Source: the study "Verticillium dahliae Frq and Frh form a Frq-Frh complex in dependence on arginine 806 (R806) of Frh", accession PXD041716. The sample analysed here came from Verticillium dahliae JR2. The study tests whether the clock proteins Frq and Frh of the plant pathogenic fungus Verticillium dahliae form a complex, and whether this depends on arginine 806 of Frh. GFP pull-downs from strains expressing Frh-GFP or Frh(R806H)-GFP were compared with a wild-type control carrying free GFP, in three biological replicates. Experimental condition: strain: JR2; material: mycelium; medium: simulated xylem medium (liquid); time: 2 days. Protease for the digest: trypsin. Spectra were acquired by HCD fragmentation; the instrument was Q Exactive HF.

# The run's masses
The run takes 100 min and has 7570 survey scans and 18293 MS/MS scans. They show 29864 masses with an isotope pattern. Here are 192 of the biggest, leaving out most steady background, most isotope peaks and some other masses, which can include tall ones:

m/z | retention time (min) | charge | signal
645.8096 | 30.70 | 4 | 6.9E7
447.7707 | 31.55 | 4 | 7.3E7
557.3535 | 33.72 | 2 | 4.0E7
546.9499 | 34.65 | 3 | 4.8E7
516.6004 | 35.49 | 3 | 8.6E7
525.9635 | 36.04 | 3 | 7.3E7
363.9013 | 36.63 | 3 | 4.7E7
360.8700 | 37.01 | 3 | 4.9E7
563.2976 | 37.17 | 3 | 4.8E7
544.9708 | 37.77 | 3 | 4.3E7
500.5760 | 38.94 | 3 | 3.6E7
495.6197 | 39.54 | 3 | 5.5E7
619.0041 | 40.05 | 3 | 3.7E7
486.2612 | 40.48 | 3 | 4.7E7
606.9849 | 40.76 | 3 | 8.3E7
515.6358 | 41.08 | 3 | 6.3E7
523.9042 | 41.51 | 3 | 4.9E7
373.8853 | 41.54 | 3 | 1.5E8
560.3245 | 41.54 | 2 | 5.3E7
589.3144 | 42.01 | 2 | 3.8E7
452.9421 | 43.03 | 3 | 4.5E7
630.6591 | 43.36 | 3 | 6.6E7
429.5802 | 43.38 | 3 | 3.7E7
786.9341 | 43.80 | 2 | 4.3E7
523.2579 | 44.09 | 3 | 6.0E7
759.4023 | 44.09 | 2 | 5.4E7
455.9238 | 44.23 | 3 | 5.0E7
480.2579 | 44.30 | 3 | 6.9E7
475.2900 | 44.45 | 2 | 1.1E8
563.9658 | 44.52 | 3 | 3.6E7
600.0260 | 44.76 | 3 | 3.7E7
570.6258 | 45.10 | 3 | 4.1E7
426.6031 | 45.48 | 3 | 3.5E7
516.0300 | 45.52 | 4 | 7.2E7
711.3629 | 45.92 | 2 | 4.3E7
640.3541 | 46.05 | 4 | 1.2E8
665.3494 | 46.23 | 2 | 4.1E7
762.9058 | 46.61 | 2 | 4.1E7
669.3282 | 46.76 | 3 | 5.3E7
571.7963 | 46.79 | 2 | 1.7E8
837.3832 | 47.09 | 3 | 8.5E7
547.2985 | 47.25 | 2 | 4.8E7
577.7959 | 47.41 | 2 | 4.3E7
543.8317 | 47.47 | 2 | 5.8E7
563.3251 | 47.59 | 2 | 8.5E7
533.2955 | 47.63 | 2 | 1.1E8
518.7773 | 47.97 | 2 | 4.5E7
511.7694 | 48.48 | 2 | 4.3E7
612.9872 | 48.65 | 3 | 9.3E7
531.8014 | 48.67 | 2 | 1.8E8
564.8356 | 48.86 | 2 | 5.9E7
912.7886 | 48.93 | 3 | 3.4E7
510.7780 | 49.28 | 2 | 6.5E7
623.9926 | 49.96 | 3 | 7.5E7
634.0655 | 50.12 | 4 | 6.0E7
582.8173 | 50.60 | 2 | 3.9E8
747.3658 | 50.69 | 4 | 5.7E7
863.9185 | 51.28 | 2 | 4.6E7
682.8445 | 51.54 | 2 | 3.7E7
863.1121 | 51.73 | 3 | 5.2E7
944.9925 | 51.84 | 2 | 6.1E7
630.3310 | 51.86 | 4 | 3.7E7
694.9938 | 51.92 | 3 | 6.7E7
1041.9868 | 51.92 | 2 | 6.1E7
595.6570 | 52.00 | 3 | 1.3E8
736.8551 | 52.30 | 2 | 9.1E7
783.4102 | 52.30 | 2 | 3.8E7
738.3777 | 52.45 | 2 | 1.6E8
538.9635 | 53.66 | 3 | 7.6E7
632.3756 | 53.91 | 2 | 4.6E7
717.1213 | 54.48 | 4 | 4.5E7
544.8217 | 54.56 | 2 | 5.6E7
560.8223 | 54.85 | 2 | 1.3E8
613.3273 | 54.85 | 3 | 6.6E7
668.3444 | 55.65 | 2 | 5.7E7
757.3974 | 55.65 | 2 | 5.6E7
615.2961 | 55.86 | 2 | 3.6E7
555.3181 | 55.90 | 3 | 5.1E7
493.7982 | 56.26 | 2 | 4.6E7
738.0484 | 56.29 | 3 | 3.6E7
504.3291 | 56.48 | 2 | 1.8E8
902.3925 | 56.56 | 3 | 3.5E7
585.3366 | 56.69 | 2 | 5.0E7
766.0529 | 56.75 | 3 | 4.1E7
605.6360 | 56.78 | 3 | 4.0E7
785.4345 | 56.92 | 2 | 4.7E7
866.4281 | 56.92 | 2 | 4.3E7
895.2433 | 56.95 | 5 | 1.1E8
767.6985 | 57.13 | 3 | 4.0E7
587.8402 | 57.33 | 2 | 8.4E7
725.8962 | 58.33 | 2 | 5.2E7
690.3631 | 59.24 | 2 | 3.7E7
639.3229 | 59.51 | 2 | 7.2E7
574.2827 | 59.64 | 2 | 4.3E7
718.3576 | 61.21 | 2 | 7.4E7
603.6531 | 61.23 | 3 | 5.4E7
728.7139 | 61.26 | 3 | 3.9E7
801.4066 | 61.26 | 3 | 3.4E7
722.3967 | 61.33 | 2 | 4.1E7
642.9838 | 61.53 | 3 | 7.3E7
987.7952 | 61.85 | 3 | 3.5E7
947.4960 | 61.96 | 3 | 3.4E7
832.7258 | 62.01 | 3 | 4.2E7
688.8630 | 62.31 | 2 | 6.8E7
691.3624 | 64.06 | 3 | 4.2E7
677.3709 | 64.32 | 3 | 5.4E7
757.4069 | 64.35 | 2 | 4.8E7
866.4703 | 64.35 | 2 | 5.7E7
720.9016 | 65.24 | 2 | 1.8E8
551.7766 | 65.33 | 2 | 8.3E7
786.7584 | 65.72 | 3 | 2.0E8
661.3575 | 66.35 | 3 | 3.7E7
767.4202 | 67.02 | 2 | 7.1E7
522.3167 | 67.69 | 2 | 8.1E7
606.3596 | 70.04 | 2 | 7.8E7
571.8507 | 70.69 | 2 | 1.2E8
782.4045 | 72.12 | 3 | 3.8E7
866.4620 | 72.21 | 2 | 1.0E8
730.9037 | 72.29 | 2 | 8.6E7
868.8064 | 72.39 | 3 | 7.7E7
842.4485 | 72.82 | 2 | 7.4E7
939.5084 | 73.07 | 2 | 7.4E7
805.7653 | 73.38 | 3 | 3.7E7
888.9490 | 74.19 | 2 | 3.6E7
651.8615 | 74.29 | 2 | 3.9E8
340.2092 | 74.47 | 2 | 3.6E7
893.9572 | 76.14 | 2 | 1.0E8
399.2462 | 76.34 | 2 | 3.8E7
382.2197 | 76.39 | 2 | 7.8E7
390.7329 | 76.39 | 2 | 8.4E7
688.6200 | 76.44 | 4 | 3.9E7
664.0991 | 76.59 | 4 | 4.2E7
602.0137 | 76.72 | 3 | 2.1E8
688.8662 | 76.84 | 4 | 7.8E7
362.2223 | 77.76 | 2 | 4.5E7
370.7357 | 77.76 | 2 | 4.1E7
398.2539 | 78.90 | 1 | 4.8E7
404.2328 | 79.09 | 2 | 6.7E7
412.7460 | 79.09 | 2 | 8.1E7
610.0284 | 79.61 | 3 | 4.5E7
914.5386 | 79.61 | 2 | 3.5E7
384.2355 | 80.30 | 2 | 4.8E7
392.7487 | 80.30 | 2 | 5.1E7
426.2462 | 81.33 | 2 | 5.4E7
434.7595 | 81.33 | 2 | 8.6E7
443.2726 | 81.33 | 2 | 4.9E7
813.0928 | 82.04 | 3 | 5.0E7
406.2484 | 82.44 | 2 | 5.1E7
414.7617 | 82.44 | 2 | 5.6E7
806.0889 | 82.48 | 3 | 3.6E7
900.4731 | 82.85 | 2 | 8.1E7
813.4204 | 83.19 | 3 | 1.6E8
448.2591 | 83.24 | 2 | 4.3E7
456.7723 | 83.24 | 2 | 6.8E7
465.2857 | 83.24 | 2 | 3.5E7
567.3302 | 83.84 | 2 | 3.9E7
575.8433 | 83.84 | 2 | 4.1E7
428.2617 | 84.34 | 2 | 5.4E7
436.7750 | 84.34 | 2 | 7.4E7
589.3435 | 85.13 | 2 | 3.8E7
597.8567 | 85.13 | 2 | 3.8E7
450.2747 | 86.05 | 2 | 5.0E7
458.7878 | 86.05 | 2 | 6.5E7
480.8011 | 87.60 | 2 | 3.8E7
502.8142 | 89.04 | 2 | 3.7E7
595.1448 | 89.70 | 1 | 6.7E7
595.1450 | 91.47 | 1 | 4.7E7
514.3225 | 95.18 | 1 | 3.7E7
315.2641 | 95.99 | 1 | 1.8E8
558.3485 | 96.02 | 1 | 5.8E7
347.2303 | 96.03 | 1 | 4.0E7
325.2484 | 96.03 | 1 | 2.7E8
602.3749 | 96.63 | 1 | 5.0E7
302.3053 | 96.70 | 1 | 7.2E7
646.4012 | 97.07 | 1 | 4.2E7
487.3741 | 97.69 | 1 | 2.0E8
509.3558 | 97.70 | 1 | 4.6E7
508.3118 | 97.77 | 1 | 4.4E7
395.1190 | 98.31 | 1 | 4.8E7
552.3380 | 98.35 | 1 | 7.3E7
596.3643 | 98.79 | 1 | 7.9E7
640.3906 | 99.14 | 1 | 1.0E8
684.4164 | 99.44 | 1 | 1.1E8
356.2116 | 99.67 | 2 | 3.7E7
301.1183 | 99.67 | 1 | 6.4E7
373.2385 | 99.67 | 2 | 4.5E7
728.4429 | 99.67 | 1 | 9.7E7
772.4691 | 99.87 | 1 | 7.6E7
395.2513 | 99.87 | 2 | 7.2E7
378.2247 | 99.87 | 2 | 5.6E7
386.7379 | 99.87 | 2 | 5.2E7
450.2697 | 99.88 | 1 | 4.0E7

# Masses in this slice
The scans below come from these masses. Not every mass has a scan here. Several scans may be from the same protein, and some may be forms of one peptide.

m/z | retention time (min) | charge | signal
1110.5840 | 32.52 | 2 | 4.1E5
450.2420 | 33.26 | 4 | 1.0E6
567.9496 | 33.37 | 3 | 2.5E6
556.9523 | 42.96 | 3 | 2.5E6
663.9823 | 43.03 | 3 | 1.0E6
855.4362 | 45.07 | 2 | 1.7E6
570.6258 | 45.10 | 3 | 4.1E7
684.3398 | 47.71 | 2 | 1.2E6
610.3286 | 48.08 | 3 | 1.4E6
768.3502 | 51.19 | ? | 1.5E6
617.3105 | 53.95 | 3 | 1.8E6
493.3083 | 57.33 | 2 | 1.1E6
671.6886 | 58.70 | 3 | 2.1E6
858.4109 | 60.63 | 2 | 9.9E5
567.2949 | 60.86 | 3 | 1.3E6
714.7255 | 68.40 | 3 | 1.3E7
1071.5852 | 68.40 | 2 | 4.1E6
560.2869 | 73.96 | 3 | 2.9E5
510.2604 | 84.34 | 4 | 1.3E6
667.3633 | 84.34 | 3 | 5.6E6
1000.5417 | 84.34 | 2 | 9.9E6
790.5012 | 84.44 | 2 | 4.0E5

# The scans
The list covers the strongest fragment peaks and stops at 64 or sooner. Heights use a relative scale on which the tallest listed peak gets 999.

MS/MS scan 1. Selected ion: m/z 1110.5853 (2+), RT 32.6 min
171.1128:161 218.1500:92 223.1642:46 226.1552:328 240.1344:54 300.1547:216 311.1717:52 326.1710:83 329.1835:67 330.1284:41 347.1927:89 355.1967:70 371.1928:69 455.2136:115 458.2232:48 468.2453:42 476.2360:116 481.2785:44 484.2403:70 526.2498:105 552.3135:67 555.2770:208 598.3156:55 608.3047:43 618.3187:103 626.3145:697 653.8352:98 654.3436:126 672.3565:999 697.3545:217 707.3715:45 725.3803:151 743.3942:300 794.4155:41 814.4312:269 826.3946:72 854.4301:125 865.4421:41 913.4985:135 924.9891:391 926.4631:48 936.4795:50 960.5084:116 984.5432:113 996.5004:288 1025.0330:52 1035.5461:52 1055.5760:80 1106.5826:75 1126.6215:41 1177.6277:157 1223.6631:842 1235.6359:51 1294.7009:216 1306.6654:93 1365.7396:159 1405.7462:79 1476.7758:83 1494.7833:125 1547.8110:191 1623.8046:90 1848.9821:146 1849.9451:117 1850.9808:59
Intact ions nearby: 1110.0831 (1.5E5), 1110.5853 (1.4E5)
Ranked matches:
* AVEAPKEEAAPAAAVAAPVEEAK at M+1 | 0.99
Protein: Mandelate racemase/muconate lactonizing enzyme C-terminal domain-containing protein (VDGE_06701, A0A444RVY2)
Explained peaks:
171.1128 161 b2
218.1500 92 y2
223.1642 46 unknown
226.1552 328 internal-PK
240.1344 54 internal-AAP
300.1547 216 b3
311.1717 52 internal-AAPA
326.1710 83 internal-PVE
329.1835 67 y3-H2O
330.1284 41 internal-EEA
347.1927 89 y3
355.1967 70 internal-PKE
371.1928 69 b4
455.2136 115 internal-PVEE
458.2232 48 y4-H2O
468.2453 42 b5
476.2360 116 y4
481.2785 44 internal-PAAAVA
484.2403 70 internal-PKEE
526.2498 105 internal-PVEEA
552.3135 67 unknown
555.2770 208 internal-PKEEA
598.3156 55 unknown
608.3047 43 unknown
618.3187 103 b13(2+)
626.3145 697 internal-PKEEAA
653.8352 98 b14(2+)
654.3436 126 y6-H2O
672.3565 999 y6
697.3545 217 unknown
707.3715 45 b7-H2O
725.3803 151 b7
743.3942 300 y7
794.4155 41 unknown
814.4312 269 y8
826.3946 72 unknown
854.4301 125 b8
865.4421 41 unknown
913.4985 135 y9
924.9891 391 y19(2+)
926.4631 48 unknown
936.4795 50 unknown
960.5084 116 y20(2+)
984.5432 113 y10
996.5004 288 b10
1025.0330 52 y21(2+)
1035.5461 52 unknown
1055.5760 80 y11
1106.5826 75 unknown
1126.6215 41 y12
1177.6277 157 unknown
1223.6631 842 y13
1235.6359 51 b13
1294.7009 216 y14
1306.6654 93 b14
1365.7396 159 y15
1405.7462 79 b15
1476.7758 83 b16
1494.7833 125 y16
1547.8110 191 b17
1623.8046 90 unknown
1848.9821 146 y19
1849.9451 117 unknown
1850.9808 59 unknown

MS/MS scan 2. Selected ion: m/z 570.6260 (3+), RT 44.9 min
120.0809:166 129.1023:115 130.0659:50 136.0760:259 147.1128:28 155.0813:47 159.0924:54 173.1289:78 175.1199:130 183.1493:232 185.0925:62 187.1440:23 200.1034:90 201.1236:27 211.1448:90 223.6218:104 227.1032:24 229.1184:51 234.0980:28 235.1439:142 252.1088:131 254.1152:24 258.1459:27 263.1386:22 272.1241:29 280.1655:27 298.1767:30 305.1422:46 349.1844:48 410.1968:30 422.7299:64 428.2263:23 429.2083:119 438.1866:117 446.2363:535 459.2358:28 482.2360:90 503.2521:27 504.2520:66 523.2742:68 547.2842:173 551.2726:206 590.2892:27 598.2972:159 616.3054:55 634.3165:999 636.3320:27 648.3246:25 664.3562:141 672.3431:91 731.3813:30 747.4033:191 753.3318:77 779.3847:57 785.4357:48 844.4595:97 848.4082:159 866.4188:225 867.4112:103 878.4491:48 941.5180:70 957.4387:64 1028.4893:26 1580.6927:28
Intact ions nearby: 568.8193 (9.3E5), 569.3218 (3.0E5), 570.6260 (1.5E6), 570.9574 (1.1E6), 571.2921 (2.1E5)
Ranked matches:
* GGHWLIDSPISTPSSR | 0.99
Protein: Mandelate racemase/muconate lactonizing enzyme C-terminal domain-containing protein (VDGE_06701, A0A444RVY2)
Explained peaks:
120.0809 166 unknown
129.1023 115 unknown
130.0659 50 unknown
136.0760 259 unknown
147.1128 28 unknown
155.0813 47 unknown
159.0924 54 Imm-W
173.1289 78 internal-IS-CO
175.1199 130 y1
183.1493 232 internal-PI-CO
185.0925 62 internal-SP
187.1440 23 unknown
200.1034 90 unknown
201.1236 27 internal-IS
211.1448 90 internal-PI
223.6218 104 y4(2+)
227.1032 24 unknown
229.1184 51 internal-ID
234.0980 28 b3-H2O
235.1439 142 unknown
252.1088 131 b3
254.1152 24 internal-PSS-H2O
258.1459 27 unknown
263.1386 22 unknown
272.1241 29 internal-PSS
280.1655 27 internal-SPI-H2O
298.1767 30 internal-SPI
305.1422 46 unknown
349.1844 48 y3
410.1968 30 a4
422.7299 64 y8(2+)
428.2263 23 y4-H2O
429.2083 119 y4-NH3
438.1866 117 b4
446.2363 535 y4
459.2358 28 unknown
482.2360 90 b9(2+)
503.2521 27 unknown
504.2520 66 unknown
523.2742 68 a5
547.2842 173 y5
551.2726 206 b5
590.2892 27 unknown
598.2972 159 unknown
616.3054 55 y6-H2O
634.3165 999 y6
636.3320 27 unknown
648.3246 25 unknown
664.3562 141 b6
672.3431 91 b13-H2O(2+)
731.3813 30 unknown
747.4033 191 y7
753.3318 77 unknown
779.3847 57 b7
785.4357 48 unknown
844.4595 97 y8
848.4082 159 b8-H2O
866.4188 225 b8
867.4112 103 unknown
878.4491 48 unknown
941.5180 70 unknown
957.4387 64 unknown
1028.4893 26 y10-H2O
1580.6927 28 unknown

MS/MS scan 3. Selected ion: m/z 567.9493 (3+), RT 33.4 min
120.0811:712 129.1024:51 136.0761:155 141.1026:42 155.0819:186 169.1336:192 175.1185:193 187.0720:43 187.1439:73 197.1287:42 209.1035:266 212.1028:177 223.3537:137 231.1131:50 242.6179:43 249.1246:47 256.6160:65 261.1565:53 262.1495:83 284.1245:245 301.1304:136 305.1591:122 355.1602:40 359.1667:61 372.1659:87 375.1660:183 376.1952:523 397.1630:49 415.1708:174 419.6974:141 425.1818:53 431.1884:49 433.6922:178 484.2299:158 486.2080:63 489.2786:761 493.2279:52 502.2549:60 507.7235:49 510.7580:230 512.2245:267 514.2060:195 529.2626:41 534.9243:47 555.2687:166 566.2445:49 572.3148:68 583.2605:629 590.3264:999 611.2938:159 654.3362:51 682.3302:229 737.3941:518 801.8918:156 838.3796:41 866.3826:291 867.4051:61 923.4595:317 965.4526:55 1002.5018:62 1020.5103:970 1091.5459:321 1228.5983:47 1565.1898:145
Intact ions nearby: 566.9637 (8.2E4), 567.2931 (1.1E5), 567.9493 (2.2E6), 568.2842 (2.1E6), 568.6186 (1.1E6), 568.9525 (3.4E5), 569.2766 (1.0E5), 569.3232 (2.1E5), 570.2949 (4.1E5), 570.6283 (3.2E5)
Ranked matches:
* VPNYHAPGEFTLNSR | 0.99
Protein: Glucose-methanol-choline oxidoreductase N-terminal domain-containing protein (BJF96_g7303, A0AA44WEF4)
Explained peaks:
120.0811 712 Imm-F
129.1024 51 unknown
136.0761 155 Imm-Y
141.1026 42 unknown
155.0819 186 internal-PG
169.1336 192 a2
175.1185 193 y1
187.0720 43 internal-GE
187.1439 73 unknown
197.1287 42 b2
209.1035 266 internal-HA
212.1028 177 internal-PN
223.3537 137 unknown
231.1131 50 internal-FT-H2O
242.6179 43 unknown
249.1246 47 internal-FT
256.6160 65 unknown
261.1565 53 unknown
262.1495 83 y2
284.1245 245 internal-PGE
301.1304 136 internal-YH
305.1591 122 unknown
355.1602 40 internal-APGE
359.1667 61 y3-NH3
372.1659 87 internal-YHA
375.1660 183 internal-PNY
376.1952 523 y3
397.1630 49 unknown
415.1708 174 internal-NYH
419.6974 141 unknown
425.1818 53 unknown
431.1884 49 unknown
433.6922 178 unknown
484.2299 158 unknown
486.2080 63 internal-NYHA
489.2786 761 y4
493.2279 52 unknown
502.2549 60 unknown
507.7235 49 unknown
510.7580 230 y9(2+)
512.2245 267 internal-PNYH
514.2060 195 unknown
529.2626 41 unknown
534.9243 47 y14(3+)
555.2687 166 unknown
566.2445 49 unknown
572.3148 68 y5-H2O
583.2605 629 internal-PNYHA
590.3264 999 y5
611.2938 159 b5
654.3362 51 a6
682.3302 229 b6
737.3941 518 y6
801.8918 156 y14(2+)
838.3796 41 unknown
866.3826 291 unknown
867.4051 61 unknown
923.4595 317 y8
965.4526 55 b9
1002.5018 62 y9-H2O
1020.5103 970 y9
1091.5459 321 y10
1228.5983 47 y11
1565.1898 145 unknown

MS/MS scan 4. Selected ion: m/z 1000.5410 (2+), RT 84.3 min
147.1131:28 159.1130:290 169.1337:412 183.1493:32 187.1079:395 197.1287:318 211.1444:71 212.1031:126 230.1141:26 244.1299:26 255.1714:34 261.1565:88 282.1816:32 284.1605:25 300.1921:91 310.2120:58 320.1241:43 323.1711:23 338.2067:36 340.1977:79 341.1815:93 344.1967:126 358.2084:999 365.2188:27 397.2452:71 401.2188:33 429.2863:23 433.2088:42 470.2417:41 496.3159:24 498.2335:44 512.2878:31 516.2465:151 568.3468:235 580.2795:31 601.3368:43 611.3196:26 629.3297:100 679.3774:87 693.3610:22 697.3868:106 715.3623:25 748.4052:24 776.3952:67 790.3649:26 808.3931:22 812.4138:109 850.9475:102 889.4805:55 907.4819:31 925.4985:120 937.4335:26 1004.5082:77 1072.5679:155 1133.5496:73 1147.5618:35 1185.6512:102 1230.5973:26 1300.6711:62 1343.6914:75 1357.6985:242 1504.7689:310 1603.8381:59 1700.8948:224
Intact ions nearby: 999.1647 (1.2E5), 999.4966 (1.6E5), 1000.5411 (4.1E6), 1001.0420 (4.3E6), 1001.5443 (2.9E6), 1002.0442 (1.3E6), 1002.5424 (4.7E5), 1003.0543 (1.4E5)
Ranked matches:
* SVLPVFGDLFLDEPIPNK | 0.99
Protein: Mandelate racemase/muconate lactonizing enzyme C-terminal domain-containing protein (VDGE_06701, A0A444RVY2)
Explained peaks:
147.1131 28 y1
159.1130 290 a2
169.1337 412 internal-PV-CO
183.1493 32 internal-LP-CO
187.1079 395 b2
197.1287 318 internal-PV
211.1444 71 internal-LP
212.1031 126 internal-PN
230.1141 26 unknown
244.1299 26 y2-NH3
255.1714 34 unknown
261.1565 88 y2
282.1816 32 b3-H2O
284.1605 25 unknown
300.1921 91 b3
310.2120 58 internal-VLP
320.1241 43 internal-FGD
323.1711 23 unknown
338.2067 36 unknown
340.1977 79 y3-H2O
341.1815 93 y3-NH3
344.1967 126 internal-PVF
358.2084 999 y3
365.2188 27 unknown
397.2452 71 b4
401.2188 33 internal-PVFG
429.2863 23 unknown
433.2088 42 internal-FGDL
470.2417 41 unknown
496.3159 24 b5
498.2335 44 unknown
512.2878 31 unknown
516.2465 151 internal-PVFGD
568.3468 235 y5
580.2795 31 unknown
601.3368 43 unknown
611.3196 26 unknown
629.3297 100 internal-PVFGDL
679.3774 87 y6-H2O
693.3610 22 unknown
697.3868 106 y6
715.3623 25 unknown
748.4052 24 unknown
776.3952 67 unknown
790.3649 26 unknown
808.3931 22 unknown
812.4138 109 y7
850.9475 102 y15(2+)
889.4805 55 unknown
907.4819 31 y16(2+)
925.4985 120 y8
937.4335 26 unknown
1004.5082 77 unknown
1072.5679 155 y9
1133.5496 73 unknown
1147.5618 35 unknown
1185.6512 102 y10
1230.5973 26 unknown
1300.6711 62 y11
1343.6914 75 unknown
1357.6985 242 y12
1504.7689 310 y13
1603.8381 59 y14
1700.8948 224 y15

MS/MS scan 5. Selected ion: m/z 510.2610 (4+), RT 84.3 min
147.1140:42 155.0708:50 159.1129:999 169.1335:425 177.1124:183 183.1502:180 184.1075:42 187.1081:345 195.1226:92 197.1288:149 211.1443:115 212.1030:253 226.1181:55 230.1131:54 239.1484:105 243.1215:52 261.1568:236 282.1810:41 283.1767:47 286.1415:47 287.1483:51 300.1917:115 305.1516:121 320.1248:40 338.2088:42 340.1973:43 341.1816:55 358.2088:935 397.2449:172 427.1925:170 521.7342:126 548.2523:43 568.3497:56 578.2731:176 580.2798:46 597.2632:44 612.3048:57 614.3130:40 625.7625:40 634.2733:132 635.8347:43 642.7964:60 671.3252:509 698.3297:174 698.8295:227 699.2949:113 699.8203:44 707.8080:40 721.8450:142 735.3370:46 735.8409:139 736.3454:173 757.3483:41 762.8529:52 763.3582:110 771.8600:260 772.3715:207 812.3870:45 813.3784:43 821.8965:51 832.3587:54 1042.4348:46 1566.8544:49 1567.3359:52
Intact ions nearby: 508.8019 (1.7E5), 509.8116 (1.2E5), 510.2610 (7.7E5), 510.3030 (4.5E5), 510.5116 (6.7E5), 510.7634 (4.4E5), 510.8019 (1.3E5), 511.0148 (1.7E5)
Relative to scan 4, this peptide measures about 37.95 Da heavier. Recurring here: scan 4's b2, b3, b4, y1, y2, y3 and y5. Shifted by that mass: that scan's y6 to 735.3370.
Ranked matches:
* SVLPVFGDLFLDEPIPNK with a calcium ion in place of two protons (+37.947 Da); the site is not settled | 0.90
Protein: Mandelate racemase/muconate lactonizing enzyme C-terminal domain-containing protein (VDGE_06701, A0A444RVY2)
Explained peaks:
147.1140 42 y1
155.0708 50 unknown
159.1129 999 a2
169.1335 425 internal-PV-CO
177.1124 183 unknown
183.1502 180 internal-LP-CO
184.1075 42 internal-PN-CO
187.1081 345 b2
195.1226 92 unknown
197.1288 149 internal-PV
211.1443 115 internal-LP
212.1030 253 internal-PN
226.1181 55 unknown
230.1131 54 unknown
239.1484 105 unknown
243.1215 52 unknown
261.1568 236 y2
282.1810 41 b3-H2O
283.1767 47 unknown
286.1415 47 internal-GDL
287.1483 51 unknown
300.1917 115 b3
305.1516 121 unknown
320.1248 40 internal-FGD
338.2088 42 unknown
340.1973 43 y3-H2O
341.1816 55 y3-NH3
358.2088 935 y3
397.2449 172 b4
427.1925 170 unknown
521.7342 126 unknown
548.2523 43 unknown
568.3497 56 y5
578.2731 176 unknown
580.2798 46 unknown
597.2632 44 unknown
612.3048 57 y10(2+)
614.3130 40 unknown
625.7625 40 unknown
634.2733 132 unknown
635.8347 43 unknown
642.7964 60 unknown
671.3252 509 unknown
698.3297 174 y12(2+)
698.8295 227 y12(2+)+i
699.2949 113 unknown
699.8203 44 unknown
707.8080 40 unknown
721.8450 142 unknown
735.3370 46 y6
735.8409 139 unknown
736.3454 173 unknown
757.3483 41 unknown
762.8529 52 y13-H2O(2+)
763.3582 110 y13-NH3(2+)
771.8600 260 y13(2+)
772.3715 207 unknown
812.3870 45 y14-H2O(2+)
813.3784 43 unknown
821.8965 51 unknown
832.3587 54 y7-H2O
1042.4348 46 unknown
1566.8544 49 unknown
1567.3359 52 unknown

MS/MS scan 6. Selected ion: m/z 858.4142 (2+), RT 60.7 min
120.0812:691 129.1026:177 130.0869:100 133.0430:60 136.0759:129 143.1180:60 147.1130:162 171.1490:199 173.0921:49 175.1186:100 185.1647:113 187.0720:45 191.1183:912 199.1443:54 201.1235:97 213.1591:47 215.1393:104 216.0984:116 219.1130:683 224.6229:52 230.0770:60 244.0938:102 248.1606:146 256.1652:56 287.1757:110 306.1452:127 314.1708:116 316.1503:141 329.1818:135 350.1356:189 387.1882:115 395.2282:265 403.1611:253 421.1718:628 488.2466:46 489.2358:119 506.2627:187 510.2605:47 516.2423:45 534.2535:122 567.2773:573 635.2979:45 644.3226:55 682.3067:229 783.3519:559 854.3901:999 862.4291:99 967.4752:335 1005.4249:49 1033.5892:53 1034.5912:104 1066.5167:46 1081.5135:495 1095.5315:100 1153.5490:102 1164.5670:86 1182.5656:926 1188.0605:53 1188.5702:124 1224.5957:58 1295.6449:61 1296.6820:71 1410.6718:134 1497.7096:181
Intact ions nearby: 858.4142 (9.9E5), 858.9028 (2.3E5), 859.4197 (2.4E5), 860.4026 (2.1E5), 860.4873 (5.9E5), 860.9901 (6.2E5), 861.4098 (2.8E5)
Ranked matches:
* AFSDITNLATDGDFTK | 0.99
Protein: histidine kinase (BJF96_g2013, A0A2J8CLF4)
Explained peaks:
120.0812 691 Imm-F
129.1026 177 y1-H2O
130.0869 100 y1-NH3
133.0430 60 unknown
136.0759 129 unknown
143.1180 60 unknown
147.1130 162 y1
171.1490 199 unknown
173.0921 49 internal-AT
175.1186 100 unknown
185.1647 113 unknown
187.0720 45 unknown
191.1183 912 a2
199.1443 54 unknown
201.1235 97 unknown
213.1591 47 unknown
215.1393 104 internal-IT
216.0984 116 internal-TN
219.1130 683 b2
224.6229 52 unknown
230.0770 60 unknown
244.0938 102 unknown
248.1606 146 y2
256.1652 56 unknown
287.1757 110 unknown
306.1452 127 b3
314.1708 116 unknown
316.1503 141 internal-SDI
329.1818 135 internal-ITN
350.1356 189 internal-FSD
387.1882 115 unknown
395.2282 265 y3
403.1611 253 b4-H2O
421.1718 628 b4
488.2466 46 unknown
489.2358 119 unknown
506.2627 187 a5
510.2605 47 y4
516.2423 45 b5-H2O
534.2535 122 b5
567.2773 573 y5
635.2979 45 b6
644.3226 55 unknown
682.3067 229 y6
783.3519 559 y7
854.3901 999 y8
862.4291 99 b8
967.4752 335 y9
1005.4249 49 unknown
1033.5892 53 unknown
1034.5912 104 unknown
1066.5167 46 unknown
1081.5135 495 y10
1095.5315 100 unknown
1153.5490 102 unknown
1164.5670 86 unknown
1182.5656 926 y11
1188.0605 53 unknown
1188.5702 124 unknown
1224.5957 58 unknown
1295.6449 61 y12
1296.6820 71 unknown
1410.6718 134 y13
1497.7096 181 y14

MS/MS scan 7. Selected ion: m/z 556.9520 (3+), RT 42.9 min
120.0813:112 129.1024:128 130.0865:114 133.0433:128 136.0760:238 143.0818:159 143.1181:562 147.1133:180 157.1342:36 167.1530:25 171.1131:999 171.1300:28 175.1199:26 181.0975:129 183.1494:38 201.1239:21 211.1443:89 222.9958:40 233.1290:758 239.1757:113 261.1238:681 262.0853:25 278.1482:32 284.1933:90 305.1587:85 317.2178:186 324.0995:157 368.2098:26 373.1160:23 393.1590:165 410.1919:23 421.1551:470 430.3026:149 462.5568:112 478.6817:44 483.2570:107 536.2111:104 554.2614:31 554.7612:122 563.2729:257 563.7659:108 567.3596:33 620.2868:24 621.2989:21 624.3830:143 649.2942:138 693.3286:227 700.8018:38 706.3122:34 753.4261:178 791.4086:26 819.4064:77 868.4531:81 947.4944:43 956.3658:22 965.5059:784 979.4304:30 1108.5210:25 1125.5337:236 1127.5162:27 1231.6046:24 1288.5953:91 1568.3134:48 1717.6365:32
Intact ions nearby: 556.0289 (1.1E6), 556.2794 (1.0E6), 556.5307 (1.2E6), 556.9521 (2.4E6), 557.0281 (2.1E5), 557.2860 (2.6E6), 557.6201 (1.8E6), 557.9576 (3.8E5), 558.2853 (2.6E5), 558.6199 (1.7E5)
Ranked matches:
* VALPYC[Carbamidomethyl]PDEGHIGLK | 0.99
Protein: Mandelate racemase/muconate lactonizing enzyme C-terminal domain-containing protein (VDGE_06701, A0A444RVY2)
Explained peaks:
120.0813 112 unknown
129.1024 128 y1-H2O
130.0865 114 y1-NH3
133.0433 128 Imm-C(cam)
136.0760 238 Imm-Y
143.0818 159 unknown
143.1181 562 a2
147.1133 180 y1
157.1342 36 unknown
167.1530 25 unknown
171.1131 999 b2
171.1300 28 unknown
175.1199 26 unknown
181.0975 129 unknown
183.1494 38 internal-LP-CO
201.1239 21 unknown
211.1443 89 internal-LP
222.9958 40 unknown
233.1290 758 internal-PY-CO
239.1757 113 unknown
261.1238 681 internal-PY
262.0853 25 unknown
278.1482 32 unknown
284.1933 90 b3
305.1587 85 unknown
317.2178 186 y3
324.0995 157 internal-YC[Carbamidomethyl]
368.2098 26 y7-H2O(2+)
373.1160 23 internal-C[Carbamidomethyl]PD
393.1590 165 unknown
410.1919 23 unknown
421.1551 470 internal-PYC[Carbamidomethyl]
430.3026 149 y4
462.5568 112 y12(3+)
478.6817 44 unknown
483.2570 107 y9(2+)
536.2111 104 internal-PDEGH
554.2614 31 y10-H2O(2+)
554.7612 122 y10-NH3(2+)
563.2729 257 y10(2+)
563.7659 108 unknown
567.3596 33 y5
620.2868 24 unknown
621.2989 21 unknown
624.3830 143 y6
649.2942 138 internal-PDEGHI
693.3286 227 y12(2+)
700.8018 38 unknown
706.3122 34 unknown
753.4261 178 y7
791.4086 26 unknown
819.4064 77 unknown
868.4531 81 y8
947.4944 43 y9-H2O
956.3658 22 unknown
965.5059 784 y9
979.4304 30 unknown
1108.5210 25 y10-NH3
1125.5337 236 y10
1127.5162 27 unknown
1231.6046 24 unknown
1288.5953 91 y11
1568.3134 48 unknown
1717.6365 32 unknown

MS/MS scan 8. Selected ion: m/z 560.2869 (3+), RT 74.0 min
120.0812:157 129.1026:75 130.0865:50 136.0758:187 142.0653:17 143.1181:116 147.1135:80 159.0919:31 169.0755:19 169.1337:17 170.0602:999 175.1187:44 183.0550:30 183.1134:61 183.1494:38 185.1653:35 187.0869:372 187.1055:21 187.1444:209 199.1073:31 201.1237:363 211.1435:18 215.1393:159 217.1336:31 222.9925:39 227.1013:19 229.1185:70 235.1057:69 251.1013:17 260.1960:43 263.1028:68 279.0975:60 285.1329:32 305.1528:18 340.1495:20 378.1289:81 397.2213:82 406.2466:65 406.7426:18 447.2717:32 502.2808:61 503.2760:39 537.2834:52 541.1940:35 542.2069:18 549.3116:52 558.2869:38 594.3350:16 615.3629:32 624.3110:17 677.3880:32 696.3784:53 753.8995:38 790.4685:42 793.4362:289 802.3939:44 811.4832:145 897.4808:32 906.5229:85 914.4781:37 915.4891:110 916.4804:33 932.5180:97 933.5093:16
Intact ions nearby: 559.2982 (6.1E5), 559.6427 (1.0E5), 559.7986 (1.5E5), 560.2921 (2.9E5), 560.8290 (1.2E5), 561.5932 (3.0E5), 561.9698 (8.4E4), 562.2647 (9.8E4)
Ranked matches:
* DLYDFDVPVIHFAK | 0.90
Protein: Glutaredoxin-like protein (BJF96_g4800, A0A2J8C4M2)
Explained peaks:
120.0812 157 Imm-F
129.1026 75 y1-H2O
130.0865 50 y1-NH3
136.0758 187 Imm-Y
142.0653 17 unknown
143.1181 116 unknown
147.1135 80 y1
159.0919 31 unknown
169.0755 19 unknown
169.1337 17 unknown
170.0602 999 unknown
175.1187 44 unknown
183.0550 30 unknown
183.1134 61 y3(2+)
183.1494 38 unknown
185.1653 35 unknown
187.0869 372 unknown
187.1055 21 unknown
187.1444 209 unknown
199.1073 31 unknown
201.1237 363 a2
211.1435 18 unknown
215.1393 159 unknown
217.1336 31 unknown
222.9925 39 unknown
227.1013 19 unknown
229.1185 70 b2
235.1057 69 unknown
251.1013 17 unknown
260.1960 43 unknown
263.1028 68 unknown
279.0975 60 unknown
285.1329 32 unknown
305.1528 18 unknown
340.1495 20 unknown
378.1289 81 internal-DFD
397.2213 82 unknown
406.2466 65 y7(2+)
406.7426 18 unknown
447.2717 32 y8-NH3(2+)
502.2808 61 y4
503.2760 39 unknown
537.2834 52 unknown
541.1940 35 internal-YDFD
542.2069 18 unknown
549.3116 52 unknown
558.2869 38 unknown
594.3350 16 unknown
615.3629 32 y5
624.3110 17 unknown
677.3880 32 unknown
696.3784 53 unknown
753.8995 38 unknown
790.4685 42 unknown
793.4362 289 unknown
802.3939 44 unknown
811.4832 145 y7
897.4808 32 unknown
906.5229 85 unknown
914.4781 37 unknown
915.4891 110 unknown
916.4804 33 unknown
932.5180 97 unknown
933.5093 16 unknown

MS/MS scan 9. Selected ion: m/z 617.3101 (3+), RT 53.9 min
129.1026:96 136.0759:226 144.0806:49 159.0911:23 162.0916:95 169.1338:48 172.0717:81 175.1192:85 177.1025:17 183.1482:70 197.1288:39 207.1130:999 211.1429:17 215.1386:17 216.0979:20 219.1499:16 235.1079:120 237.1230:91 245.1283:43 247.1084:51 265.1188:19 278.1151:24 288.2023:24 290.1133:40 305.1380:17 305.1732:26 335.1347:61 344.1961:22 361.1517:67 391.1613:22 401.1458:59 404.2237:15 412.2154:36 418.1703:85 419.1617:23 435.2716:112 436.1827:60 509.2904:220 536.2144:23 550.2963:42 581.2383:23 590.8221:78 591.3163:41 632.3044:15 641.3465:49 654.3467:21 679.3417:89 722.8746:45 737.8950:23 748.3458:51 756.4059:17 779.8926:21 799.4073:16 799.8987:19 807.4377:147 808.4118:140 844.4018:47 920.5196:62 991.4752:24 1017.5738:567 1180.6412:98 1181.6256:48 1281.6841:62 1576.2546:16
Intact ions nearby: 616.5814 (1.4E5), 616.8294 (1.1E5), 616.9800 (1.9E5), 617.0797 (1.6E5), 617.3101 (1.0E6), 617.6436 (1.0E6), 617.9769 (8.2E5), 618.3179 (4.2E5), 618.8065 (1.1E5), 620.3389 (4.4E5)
Ranked matches:
* SFGNYTYPIKEDFLR | 0.99
Protein: Glucose-methanol-choline oxidoreductase N-terminal domain-containing protein (BJF96_g7303, A0AA44WEF4)
Explained peaks:
129.1026 96 unknown
136.0759 226 Imm-Y
144.0806 49 unknown
159.0911 23 unknown
162.0916 95 unknown
169.1338 48 unknown
172.0717 81 internal-GN
175.1192 85 y1
177.1025 17 unknown
183.1482 70 internal-PI-CO
197.1288 39 unknown
207.1130 999 a2
211.1429 17 internal-PI
215.1386 17 unknown
216.0979 20 unknown
219.1499 16 unknown
235.1079 120 b2
237.1230 91 internal-YT-CO
245.1283 43 unknown
247.1084 51 internal-YT-H2O
265.1188 19 internal-YT
278.1151 24 internal-NY
288.2023 24 y2
290.1133 40 unknown
305.1380 17 unknown
305.1732 26 unknown
335.1347 61 internal-GNY
344.1961 22 unknown
361.1517 67 unknown
391.1613 22 unknown
401.1458 59 unknown
404.2237 15 y6(2+)
412.2154 36 unknown
418.1703 85 unknown
419.1617 23 unknown
435.2716 112 y3
436.1827 60 internal-GNYT
509.2904 220 y8(2+)
536.2144 23 unknown
550.2963 42 y4
581.2383 23 unknown
590.8221 78 y9(2+)
591.3163 41 unknown
632.3044 15 unknown
641.3465 49 y10(2+)
654.3467 21 unknown
679.3417 89 y5
722.8746 45 y11(2+)
737.8950 23 unknown
748.3458 51 unknown
756.4059 17 unknown
779.8926 21 y12(2+)
799.4073 16 y13-H2O(2+)
799.8987 19 y13-NH3(2+)
807.4377 147 y6
808.4118 140 y13(2+)
844.4018 47 unknown
920.5196 62 y7
991.4752 24 unknown
1017.5738 567 y8
1180.6412 98 y9
1181.6256 48 unknown
1281.6841 62 y10
1576.2546 16 unknown

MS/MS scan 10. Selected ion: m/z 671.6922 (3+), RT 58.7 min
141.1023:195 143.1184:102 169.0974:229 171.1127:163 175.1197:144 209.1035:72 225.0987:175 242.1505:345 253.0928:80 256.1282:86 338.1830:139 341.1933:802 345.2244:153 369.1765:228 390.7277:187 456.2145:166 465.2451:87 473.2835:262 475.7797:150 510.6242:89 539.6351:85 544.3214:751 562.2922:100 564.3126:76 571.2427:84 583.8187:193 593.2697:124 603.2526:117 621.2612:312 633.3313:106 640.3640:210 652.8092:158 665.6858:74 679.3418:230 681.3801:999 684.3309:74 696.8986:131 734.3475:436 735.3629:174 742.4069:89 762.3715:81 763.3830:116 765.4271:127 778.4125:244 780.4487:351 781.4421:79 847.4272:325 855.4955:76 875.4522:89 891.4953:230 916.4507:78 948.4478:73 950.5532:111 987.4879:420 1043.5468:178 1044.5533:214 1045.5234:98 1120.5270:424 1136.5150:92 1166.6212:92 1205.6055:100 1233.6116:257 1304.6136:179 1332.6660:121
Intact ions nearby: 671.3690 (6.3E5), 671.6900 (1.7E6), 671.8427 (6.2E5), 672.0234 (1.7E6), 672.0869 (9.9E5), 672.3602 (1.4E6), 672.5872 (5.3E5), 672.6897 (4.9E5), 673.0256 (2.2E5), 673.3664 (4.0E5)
Ranked matches:
* [Gln->pyro-Glu]-QEGVSHLLSEGLVHAQGLR | 0.99
Protein: Uncharacterized protein (BJF96_g4774, A0A2J8C4G8)
Explained peaks:
141.1023 195 unknown
143.1184 102 internal-GL-CO
169.0974 229 unknown
171.1127 163 internal-GL
175.1197 144 y1
209.1035 72 internal-HA
225.0987 175 internal-SH
242.1505 345 unknown
253.0928 80 unknown
256.1282 86 unknown
338.1830 139 internal-SHL
341.1933 802 y6(2+)
345.2244 153 y3
369.1765 228 unknown
390.7277 187 y7(2+)
456.2145 166 unknown
465.2451 87 unknown
473.2835 262 y4
475.7797 150 y9(2+)
510.6242 89 unknown
539.6351 85 unknown
544.3214 751 y5
562.2922 100 unknown
564.3126 76 unknown
571.2427 84 unknown
583.8187 193 y11(2+)
593.2697 124 a6
603.2526 117 b6-H2O
621.2612 312 b6
633.3313 106 unknown
640.3640 210 y12(2+)
652.8092 158 unknown
665.6858 74 precursor-H2O(3+)
679.3418 230 unknown
681.3801 999 y6
684.3309 74 unknown
696.8986 131 y13(2+)
734.3475 436 b7
735.3629 174 unknown
742.4069 89 unknown
762.3715 81 b15-NH3(2+)
763.3830 116 unknown
765.4271 127 y14(2+)
778.4125 244 unknown
780.4487 351 y7
781.4421 79 unknown
847.4272 325 b8
855.4955 76 unknown
875.4522 89 unknown
891.4953 230 unknown
916.4507 78 b9-H2O
948.4478 73 unknown
950.5532 111 y9
987.4879 420 unknown
1043.5468 178 unknown
1044.5533 214 unknown
1045.5234 98 unknown
1120.5270 424 b11
1136.5150 92 unknown
1166.6212 92 y11
1205.6055 100 unknown
1233.6116 257 b12
1304.6136 179 unknown
1332.6660 121 unknown

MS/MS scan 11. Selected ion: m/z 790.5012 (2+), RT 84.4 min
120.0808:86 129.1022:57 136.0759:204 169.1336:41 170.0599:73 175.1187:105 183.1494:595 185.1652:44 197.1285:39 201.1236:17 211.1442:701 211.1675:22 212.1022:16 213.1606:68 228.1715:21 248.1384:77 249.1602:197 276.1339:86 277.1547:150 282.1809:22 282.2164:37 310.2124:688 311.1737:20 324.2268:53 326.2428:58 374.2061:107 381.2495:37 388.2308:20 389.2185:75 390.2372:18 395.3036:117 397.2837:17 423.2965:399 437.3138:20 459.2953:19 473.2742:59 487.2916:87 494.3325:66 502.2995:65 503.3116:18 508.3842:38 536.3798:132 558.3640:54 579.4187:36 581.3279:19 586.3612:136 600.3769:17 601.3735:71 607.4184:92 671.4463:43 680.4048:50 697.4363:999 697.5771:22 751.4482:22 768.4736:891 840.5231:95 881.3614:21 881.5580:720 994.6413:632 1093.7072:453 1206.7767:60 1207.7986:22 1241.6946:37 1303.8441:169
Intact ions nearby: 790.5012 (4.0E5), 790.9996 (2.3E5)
Ranked matches:
* YLPIVLLAPIVNVR | 0.99
Protein: histidine kinase (BJF96_g2013, A0A2J8CLF4)
Explained peaks:
120.0808 86 unknown
129.1022 57 unknown
136.0759 204 Imm-Y
169.1336 41 unknown
170.0599 73 unknown
175.1187 105 y1
183.1494 595 internal-LP-CO
185.1652 44 internal-IV-CO
197.1285 39 unknown
201.1236 17 unknown
211.1442 701 internal-LP
211.1675 22 unknown
212.1022 16 unknown
213.1606 68 internal-IV
228.1715 21 unknown
248.1384 77 unknown
249.1602 197 a2
276.1339 86 unknown
277.1547 150 b2
282.1809 22 internal-LAP
282.2164 37 unknown
310.2124 688 internal-PIV
311.1737 20 unknown
324.2268 53 internal-LPI
326.2428 58 internal-IVL
374.2061 107 b3
381.2495 37 internal-APIV
388.2308 20 y3
389.2185 75 unknown
390.2372 18 unknown
395.3036 117 unknown
397.2837 17 internal-VLLA
423.2965 399 internal-LPIV
437.3138 20 unknown
459.2953 19 a4
473.2742 59 unknown
487.2916 87 b4
494.3325 66 unknown
502.2995 65 unknown
503.3116 18 unknown
508.3842 38 unknown
536.3798 132 internal-PIVLL
558.3640 54 a5
579.4187 36 unknown
581.3279 19 unknown
586.3612 136 b5
600.3769 17 y5
601.3735 71 unknown
607.4184 92 internal-PIVLLA
671.4463 43 unknown
680.4048 50 y6-NH3
697.4363 999 y6
697.5771 22 unknown
751.4482 22 y7-NH3
768.4736 891 y7
840.5231 95 unknown
881.3614 21 unknown
881.5580 720 y8
994.6413 632 y9
1093.7072 453 b10
1206.7767 60 unknown
1207.7986 22 unknown
1241.6946 37 unknown
1303.8441 169 y12

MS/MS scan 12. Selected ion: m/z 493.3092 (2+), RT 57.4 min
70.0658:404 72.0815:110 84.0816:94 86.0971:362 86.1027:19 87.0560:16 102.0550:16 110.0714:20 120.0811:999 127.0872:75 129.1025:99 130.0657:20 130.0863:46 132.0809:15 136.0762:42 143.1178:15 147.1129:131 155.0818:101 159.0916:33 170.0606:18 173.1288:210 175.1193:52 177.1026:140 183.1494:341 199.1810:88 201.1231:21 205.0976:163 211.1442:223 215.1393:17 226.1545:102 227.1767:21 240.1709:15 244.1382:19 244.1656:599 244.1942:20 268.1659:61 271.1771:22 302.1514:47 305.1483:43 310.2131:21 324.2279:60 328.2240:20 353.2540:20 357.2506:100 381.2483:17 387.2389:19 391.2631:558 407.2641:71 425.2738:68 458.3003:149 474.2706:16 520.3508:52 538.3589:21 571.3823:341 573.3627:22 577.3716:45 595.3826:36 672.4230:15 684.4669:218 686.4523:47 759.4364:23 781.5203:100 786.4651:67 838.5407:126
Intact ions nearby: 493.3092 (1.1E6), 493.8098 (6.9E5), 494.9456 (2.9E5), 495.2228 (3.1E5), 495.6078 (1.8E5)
Ranked matches:
* FGPLLTLPK | 0.99
Protein: RRM domain-containing protein (BJF96_g6030, A0AA45AL58)
Explained peaks:
70.0658 404 Imm-P
72.0815 110 unknown
84.0816 94 Imm-K-NH3
86.0971 362 Imm-L/I
86.1027 19 unknown
87.0560 16 unknown
102.0550 16 unknown
110.0714 20 unknown
120.0811 999 Imm-F
127.0872 75 internal-GP-CO
129.1025 99 y1-H2O
130.0657 20 unknown
130.0863 46 y1-NH3
132.0809 15 unknown
136.0762 42 unknown
143.1178 15 unknown
147.1129 131 y1
155.0818 101 internal-GP
159.0916 33 unknown
170.0606 18 unknown
173.1288 210 unknown
175.1193 52 unknown
177.1026 140 a2
183.1494 341 internal-PL-CO
199.1810 88 internal-LL-CO
201.1231 21 unknown
205.0976 163 b2
211.1442 223 internal-PL
215.1393 17 internal-LT
226.1545 102 y2-H2O
227.1767 21 internal-LL
240.1709 15 unknown
244.1382 19 unknown
244.1656 599 y2
244.1942 20 unknown
268.1659 61 internal-GPL
271.1771 22 unknown
302.1514 47 b3
305.1483 43 unknown
310.2131 21 internal-LLT-H2O
324.2279 60 internal-PLL
328.2240 20 internal-LLT
353.2540 20 unknown
357.2506 100 y3
381.2483 17 internal-GPLL
387.2389 19 unknown
391.2631 558 y7(2+)
407.2641 71 unknown
425.2738 68 internal-PLLT
458.3003 149 y4
474.2706 16 unknown
520.3508 52 unknown
538.3589 21 internal-PLLTL
571.3823 341 y5
573.3627 22 unknown
577.3716 45 unknown
595.3826 36 unknown
672.4230 15 unknown
684.4669 218 y6
686.4523 47 unknown
759.4364 23 unknown
781.5203 100 y7
786.4651 67 unknown
838.5407 126 y8

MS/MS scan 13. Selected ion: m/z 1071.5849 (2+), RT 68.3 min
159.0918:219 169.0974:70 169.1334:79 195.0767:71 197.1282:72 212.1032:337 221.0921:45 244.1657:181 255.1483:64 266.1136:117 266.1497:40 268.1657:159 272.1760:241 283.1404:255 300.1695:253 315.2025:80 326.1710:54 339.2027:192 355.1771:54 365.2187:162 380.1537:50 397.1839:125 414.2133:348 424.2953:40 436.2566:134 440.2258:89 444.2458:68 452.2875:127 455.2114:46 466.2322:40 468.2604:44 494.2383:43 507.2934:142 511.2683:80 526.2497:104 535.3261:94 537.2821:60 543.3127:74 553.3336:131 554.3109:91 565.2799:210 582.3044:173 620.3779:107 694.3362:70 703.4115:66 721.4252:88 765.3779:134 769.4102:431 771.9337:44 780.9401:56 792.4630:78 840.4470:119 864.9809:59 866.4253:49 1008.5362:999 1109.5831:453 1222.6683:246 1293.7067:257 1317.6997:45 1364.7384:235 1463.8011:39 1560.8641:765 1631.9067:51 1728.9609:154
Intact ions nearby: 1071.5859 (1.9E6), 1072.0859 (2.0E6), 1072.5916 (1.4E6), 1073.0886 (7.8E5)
Ranked matches:
* WLNPAPVAALTPAAPEVEAPK | 0.99
Protein: Mandelate racemase/muconate lactonizing enzyme C-terminal domain-containing protein (VDGE_06701, A0A444RVY2)
Explained peaks:
159.0918 219 Imm-W
169.0974 70 internal-PA
169.1334 79 internal-PV-CO
195.0767 71 unknown
197.1282 72 internal-PV
212.1032 337 internal-NP
221.0921 45 unknown
244.1657 181 y2
255.1483 64 unknown
266.1136 117 unknown
266.1497 40 internal-PAP
268.1657 159 internal-APV
272.1760 241 a2
283.1404 255 internal-NPA
300.1695 253 b2
315.2025 80 y3
326.1710 54 internal-PEV
339.2027 192 internal-APVA
355.1771 54 unknown
365.2187 162 internal-PAPV
380.1537 50 unknown
397.1839 125 b3-NH3
414.2133 348 b3
424.2953 40 unknown
436.2566 134 internal-PAPVA
440.2258 89 unknown
444.2458 68 y4
452.2875 127 internal-PVAAL
455.2114 46 internal-PEVE
466.2322 40 internal-PAAPE
468.2604 44 unknown
494.2383 43 b4-NH3
507.2934 142 internal-PAPVAA
511.2683 80 b4
526.2497 104 internal-PEVEA
535.3261 94 unknown
537.2821 60 unknown
543.3127 74 y5
553.3336 131 internal-PVAALT
554.3109 91 a5
565.2799 210 b5-NH3
582.3044 173 b5
620.3779 107 unknown
694.3362 70 unknown
703.4115 66 unknown
721.4252 88 unknown
765.3779 134 unknown
769.4102 431 y7
771.9337 44 y16-H2O(2+)
780.9401 56 y16(2+)
792.4630 78 unknown
840.4470 119 y8
864.9809 59 y18(2+)
866.4253 49 unknown
1008.5362 999 y10
1109.5831 453 y11
1222.6683 246 y12
1293.7067 257 y13
1317.6997 45 unknown
1364.7384 235 y14
1463.8011 39 y15
1560.8641 765 y16
1631.9067 51 y17
1728.9609 154 y18

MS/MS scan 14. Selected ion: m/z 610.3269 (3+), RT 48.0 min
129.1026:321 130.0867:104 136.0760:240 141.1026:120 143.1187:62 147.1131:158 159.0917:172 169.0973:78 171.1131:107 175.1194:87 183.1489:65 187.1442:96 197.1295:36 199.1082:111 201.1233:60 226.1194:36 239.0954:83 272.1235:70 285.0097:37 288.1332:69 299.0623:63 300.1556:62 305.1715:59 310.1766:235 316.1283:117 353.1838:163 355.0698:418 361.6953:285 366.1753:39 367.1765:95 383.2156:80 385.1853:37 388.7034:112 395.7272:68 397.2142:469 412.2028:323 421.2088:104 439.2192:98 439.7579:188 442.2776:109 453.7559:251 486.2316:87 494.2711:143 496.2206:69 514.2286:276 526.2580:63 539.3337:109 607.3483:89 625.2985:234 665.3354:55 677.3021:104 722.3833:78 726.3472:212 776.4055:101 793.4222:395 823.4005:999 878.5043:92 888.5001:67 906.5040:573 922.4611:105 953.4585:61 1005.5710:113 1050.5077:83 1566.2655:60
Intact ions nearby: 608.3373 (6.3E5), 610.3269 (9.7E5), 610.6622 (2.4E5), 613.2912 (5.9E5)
Ranked matches:
* KEVHLDALVPTWEYK at M+1 | 0.99
Protein: CRAL-TRIO domain-containing protein (VDGE_00859, A0A444S9D8)
Explained peaks:
129.1026 321 y1-H2O
130.0867 104 y1-NH3
136.0760 240 Imm-Y
141.1026 120 unknown
143.1187 62 unknown
147.1131 158 y1
159.0917 172 Imm-W
169.0973 78 unknown
171.1131 107 internal-PT-CO
175.1194 87 unknown
183.1489 65 unknown
187.1442 96 unknown
197.1295 36 internal-VP
199.1082 111 internal-PT
201.1233 60 unknown
226.1194 36 unknown
239.0954 83 unknown
272.1235 70 unknown
285.0097 37 unknown
288.1332 69 internal-TW
299.0623 63 unknown
300.1556 62 internal-LDA
305.1715 59 unknown
310.1766 235 y2
316.1283 117 internal-WE
353.1838 163 b6-NH3(2+)
355.0698 418 unknown
361.6953 285 b6(2+)
366.1753 39 internal-EVH
367.1765 95 internal-PTW-H2O
383.2156 80 unknown
385.1853 37 internal-PTW
388.7034 112 b7-NH3(2+)
395.7272 68 unknown
397.2142 469 b7(2+)
412.2028 323 y6(2+)
421.2088 104 y3-H2O
439.2192 98 y3
439.7579 188 unknown
442.2776 109 unknown
453.7559 251 b8(2+)
486.2316 87 unknown
494.2711 143 b4
496.2206 69 unknown
514.2286 276 internal-PTWE
526.2580 63 unknown
539.3337 109 unknown
607.3483 89 unknown
625.2985 234 y4
665.3354 55 unknown
677.3021 104 unknown
722.3833 78 b6
726.3472 212 y5
776.4055 101 unknown
793.4222 395 b7
823.4005 999 y6
878.5043 92 a8
888.5001 67 b8-H2O
906.5040 573 b8
922.4611 105 y7
953.4585 61 unknown
1005.5710 113 b9
1050.5077 83 unknown
1566.2655 60 unknown

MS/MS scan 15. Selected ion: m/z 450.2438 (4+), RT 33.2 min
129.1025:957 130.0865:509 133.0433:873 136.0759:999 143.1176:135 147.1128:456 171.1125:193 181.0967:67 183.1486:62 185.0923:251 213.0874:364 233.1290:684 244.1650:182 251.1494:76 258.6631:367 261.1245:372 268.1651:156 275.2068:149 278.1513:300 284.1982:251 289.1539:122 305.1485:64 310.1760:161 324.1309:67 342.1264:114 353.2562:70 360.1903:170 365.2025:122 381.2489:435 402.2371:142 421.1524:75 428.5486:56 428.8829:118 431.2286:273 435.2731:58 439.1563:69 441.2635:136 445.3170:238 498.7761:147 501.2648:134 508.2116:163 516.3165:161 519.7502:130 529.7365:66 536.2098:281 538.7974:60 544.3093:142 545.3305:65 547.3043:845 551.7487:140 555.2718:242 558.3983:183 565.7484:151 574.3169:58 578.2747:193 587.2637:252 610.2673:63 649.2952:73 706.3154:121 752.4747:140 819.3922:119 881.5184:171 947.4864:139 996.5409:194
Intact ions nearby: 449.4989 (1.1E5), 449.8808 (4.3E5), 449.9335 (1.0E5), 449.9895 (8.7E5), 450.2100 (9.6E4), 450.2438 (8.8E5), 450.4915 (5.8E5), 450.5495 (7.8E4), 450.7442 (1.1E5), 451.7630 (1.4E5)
Ranked matches:
* VALPYC[Carbamidomethyl]PDEGHIGLKK at M+1 | 0.99
Protein: Mandelate racemase/muconate lactonizing enzyme C-terminal domain-containing protein (VDGE_06701, A0A444RVY2)
Explained peaks:
129.1025 957 y1-H2O
130.0865 509 y1-NH3
133.0433 873 Imm-C(cam)
136.0759 999 Imm-Y
143.1176 135 a2
147.1128 456 y1
171.1125 193 b2
181.0967 67 unknown
183.1486 62 unknown
185.0923 251 unknown
213.0874 364 unknown
233.1290 684 unknown
244.1650 182 unknown
251.1494 76 unknown
258.6631 367 unknown
261.1245 372 unknown
268.1651 156 unknown
275.2068 149 y2
278.1513 300 unknown
284.1982 251 b3
289.1539 122 unknown
305.1485 64 unknown
310.1760 161 unknown
324.1309 67 internal-EGH
342.1264 114 internal-PDE
353.2562 70 a4
360.1903 170 unknown
365.2025 122 y10(3+)
381.2489 435 b4
402.2371 142 unknown
421.1524 75 internal-PYC[Carbamidomethyl]
428.5486 56 unknown
428.8829 118 unknown
431.2286 273 unknown
435.2731 58 unknown
439.1563 69 internal-DEGH
441.2635 136 y8(2+)
445.3170 238 y4
498.7761 147 y9(2+)
501.2648 134 unknown
508.2116 163 unknown
516.3165 161 a5
519.7502 130 unknown
529.7365 66 unknown
536.2098 281 internal-PDEGH
538.7974 60 unknown
544.3093 142 b5
545.3305 65 unknown
547.3043 845 y10(2+)
551.7487 140 unknown
555.2718 242 unknown
558.3983 183 y5
565.7484 151 unknown
574.3169 58 unknown
578.2747 193 unknown
587.2637 252 unknown
610.2673 63 unknown
649.2952 73 internal-PDEGHI
706.3154 121 unknown
752.4747 140 y7
819.3922 119 unknown
881.5184 171 y8
947.4864 139 unknown
996.5409 194 y9

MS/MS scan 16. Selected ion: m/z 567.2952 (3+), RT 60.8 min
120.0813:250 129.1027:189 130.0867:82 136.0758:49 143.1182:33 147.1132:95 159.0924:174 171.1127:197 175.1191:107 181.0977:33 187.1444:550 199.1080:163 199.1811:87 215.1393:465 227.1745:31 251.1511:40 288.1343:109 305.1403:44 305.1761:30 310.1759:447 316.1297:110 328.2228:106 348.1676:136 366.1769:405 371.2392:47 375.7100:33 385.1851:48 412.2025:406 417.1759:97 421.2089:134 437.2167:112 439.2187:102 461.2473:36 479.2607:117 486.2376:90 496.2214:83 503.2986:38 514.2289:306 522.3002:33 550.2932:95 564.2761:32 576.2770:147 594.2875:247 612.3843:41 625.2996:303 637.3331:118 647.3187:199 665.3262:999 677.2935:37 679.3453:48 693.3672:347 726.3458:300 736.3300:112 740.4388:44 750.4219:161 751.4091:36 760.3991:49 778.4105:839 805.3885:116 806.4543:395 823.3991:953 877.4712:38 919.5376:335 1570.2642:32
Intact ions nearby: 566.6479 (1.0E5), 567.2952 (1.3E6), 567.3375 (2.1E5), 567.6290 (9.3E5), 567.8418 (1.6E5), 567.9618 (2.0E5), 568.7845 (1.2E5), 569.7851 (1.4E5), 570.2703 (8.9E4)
Ranked matches:
* EVHLDALVPTWEYK | 0.99
Protein: CRAL-TRIO domain-containing protein (VDGE_00859, A0A444S9D8)
Explained peaks:
120.0813 250 unknown
129.1027 189 y1-H2O
130.0867 82 y1-NH3
136.0758 49 Imm-Y
143.1182 33 unknown
147.1132 95 y1
159.0924 174 Imm-W
171.1127 197 internal-PT-CO
175.1191 107 unknown
181.0977 33 internal-PT-H2O
187.1444 550 unknown
199.1080 163 internal-PT
199.1811 87 unknown
215.1393 465 unknown
227.1745 31 unknown
251.1511 40 internal-HL
288.1343 109 internal-TW
305.1403 44 unknown
305.1761 30 unknown
310.1759 447 y2
316.1297 110 internal-WE
328.2228 106 unknown
348.1676 136 b3-H2O
366.1769 405 b3
371.2392 47 unknown
375.7100 33 unknown
385.1851 48 internal-PTW
412.2025 406 y6(2+)
417.1759 97 internal-TWE
421.2089 134 y3-H2O
437.2167 112 internal-HLDA
439.2187 102 y3
461.2473 36 b4-H2O
479.2607 117 b4
486.2376 90 unknown
496.2214 83 unknown
503.2986 38 unknown
514.2289 306 internal-PTWE
522.3002 33 unknown
550.2932 95 unknown
564.2761 32 unknown
576.2770 147 b5-H2O
594.2875 247 b5
612.3843 41 unknown
625.2996 303 y4
637.3331 118 a6
647.3187 199 b6-H2O
665.3262 999 b6
677.2935 37 internal-PTWEY
679.3453 48 unknown
693.3672 347 unknown
726.3458 300 y5
736.3300 112 unknown
740.4388 44 unknown
750.4219 161 unknown
751.4091 36 unknown
760.3991 49 b7-H2O
778.4105 839 b7
805.3885 116 y6-H2O
806.4543 395 unknown
823.3991 953 y6
877.4712 38 b8
919.5376 335 unknown
1570.2642 32 unknown

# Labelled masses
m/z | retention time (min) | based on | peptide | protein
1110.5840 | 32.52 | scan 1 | AVEAPKEEAAPAAAVAAPVEEAK at M+1 | Mandelate racemase/muconate lactonizing enzyme C-terminal domain-containing protein (A0A444RVY2)
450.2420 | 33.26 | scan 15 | VALPYC[Carbamidomethyl]PDEGHIGLKK at M+1 | Mandelate racemase/muconate lactonizing enzyme C-terminal domain-containing protein (A0A444RVY2)
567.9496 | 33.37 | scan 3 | VPNYHAPGEFTLNSR | Glucose-methanol-choline oxidoreductase N-terminal domain-containing protein (A0AA44WEF4)
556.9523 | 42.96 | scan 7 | VALPYC[Carbamidomethyl]PDEGHIGLK | Mandelate racemase/muconate lactonizing enzyme C-terminal domain-containing protein (A0A444RVY2)
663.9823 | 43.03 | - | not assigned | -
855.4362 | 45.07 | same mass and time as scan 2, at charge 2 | GGHWLIDSPISTPSSR | Mandelate racemase/muconate lactonizing enzyme C-terminal domain-containing protein (A0A444RVY2)
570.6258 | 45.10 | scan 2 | GGHWLIDSPISTPSSR | Mandelate racemase/muconate lactonizing enzyme C-terminal domain-containing protein (A0A444RVY2)
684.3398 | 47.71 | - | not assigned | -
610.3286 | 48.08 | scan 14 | KEVHLDALVPTWEYK at M+1 | CRAL-TRIO domain-containing protein (A0A444S9D8)
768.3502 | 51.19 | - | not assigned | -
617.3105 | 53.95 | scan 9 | SFGNYTYPIKEDFLR | Glucose-methanol-choline oxidoreductase N-terminal domain-containing protein (A0AA44WEF4)
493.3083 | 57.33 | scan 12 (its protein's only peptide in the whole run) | FGPLLTLPK | RRM domain-containing protein (A0AA45AL58) (rests on one peptide)
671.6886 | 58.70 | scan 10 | [Gln->pyro-Glu]-QEGVSHLLSEGLVHAQGLR | Uncharacterized protein (A0A2J8C4G8)
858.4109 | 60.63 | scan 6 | AFSDITNLATDGDFTK | histidine kinase (A0A2J8CLF4)
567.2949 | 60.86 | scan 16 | EVHLDALVPTWEYK | CRAL-TRIO domain-containing protein (A0A444S9D8)
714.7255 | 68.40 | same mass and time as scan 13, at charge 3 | WLNPAPVAALTPAAPEVEAPK | Mandelate racemase/muconate lactonizing enzyme C-terminal domain-containing protein (A0A444RVY2)
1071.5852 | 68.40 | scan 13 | WLNPAPVAALTPAAPEVEAPK | Mandelate racemase/muconate lactonizing enzyme C-terminal domain-containing protein (A0A444RVY2)
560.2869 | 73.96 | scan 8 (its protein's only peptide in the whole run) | DLYDFDVPVIHFAK | Glutaredoxin-like protein (A0A2J8C4M2) (rests on one peptide)
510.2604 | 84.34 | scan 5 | SVLPVFGDLFLDEPIPNK, carrying a calcium ion in place of two protons (+37.947 Da) at an undetermined site | Mandelate racemase/muconate lactonizing enzyme C-terminal domain-containing protein (A0A444RVY2)
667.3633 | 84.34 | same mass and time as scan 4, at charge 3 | SVLPVFGDLFLDEPIPNK | Mandelate racemase/muconate lactonizing enzyme C-terminal domain-containing protein (A0A444RVY2)
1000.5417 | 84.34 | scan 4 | SVLPVFGDLFLDEPIPNK | Mandelate racemase/muconate lactonizing enzyme C-terminal domain-containing protein (A0A444RVY2)
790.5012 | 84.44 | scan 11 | YLPIVLLAPIVNVR | histidine kinase (A0A2J8CLF4)

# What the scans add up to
- Scans 1, 2, 4, 5, 7, 13 and 15: 6 peptides of Mandelate racemase/muconate lactonizing enzyme C-terminal domain-containing protein (VDGE_06701, A0A444RVY2). These scans cover residues 33-48, 186-201, 355-372 and 403-446 of its 488 residues.
- Scans 3 and 9: 2 peptides of Glucose-methanol-choline oxidoreductase N-terminal domain-containing protein (BJF96_g7303, A0AA44WEF4). These scans cover residues 147-161 and 648-662 of its 663 residues.
- Scans 6 and 11: 2 peptides of histidine kinase (BJF96_g2013, A0A2J8CLF4). These scans cover residues 633-648 and 1016-1029 of its 1272 residues.
- Scans 14 and 16: 2 peptides of CRAL-TRIO domain-containing protein (VDGE_00859, A0A444S9D8). These scans cover residues 95-109 of its 369 residues.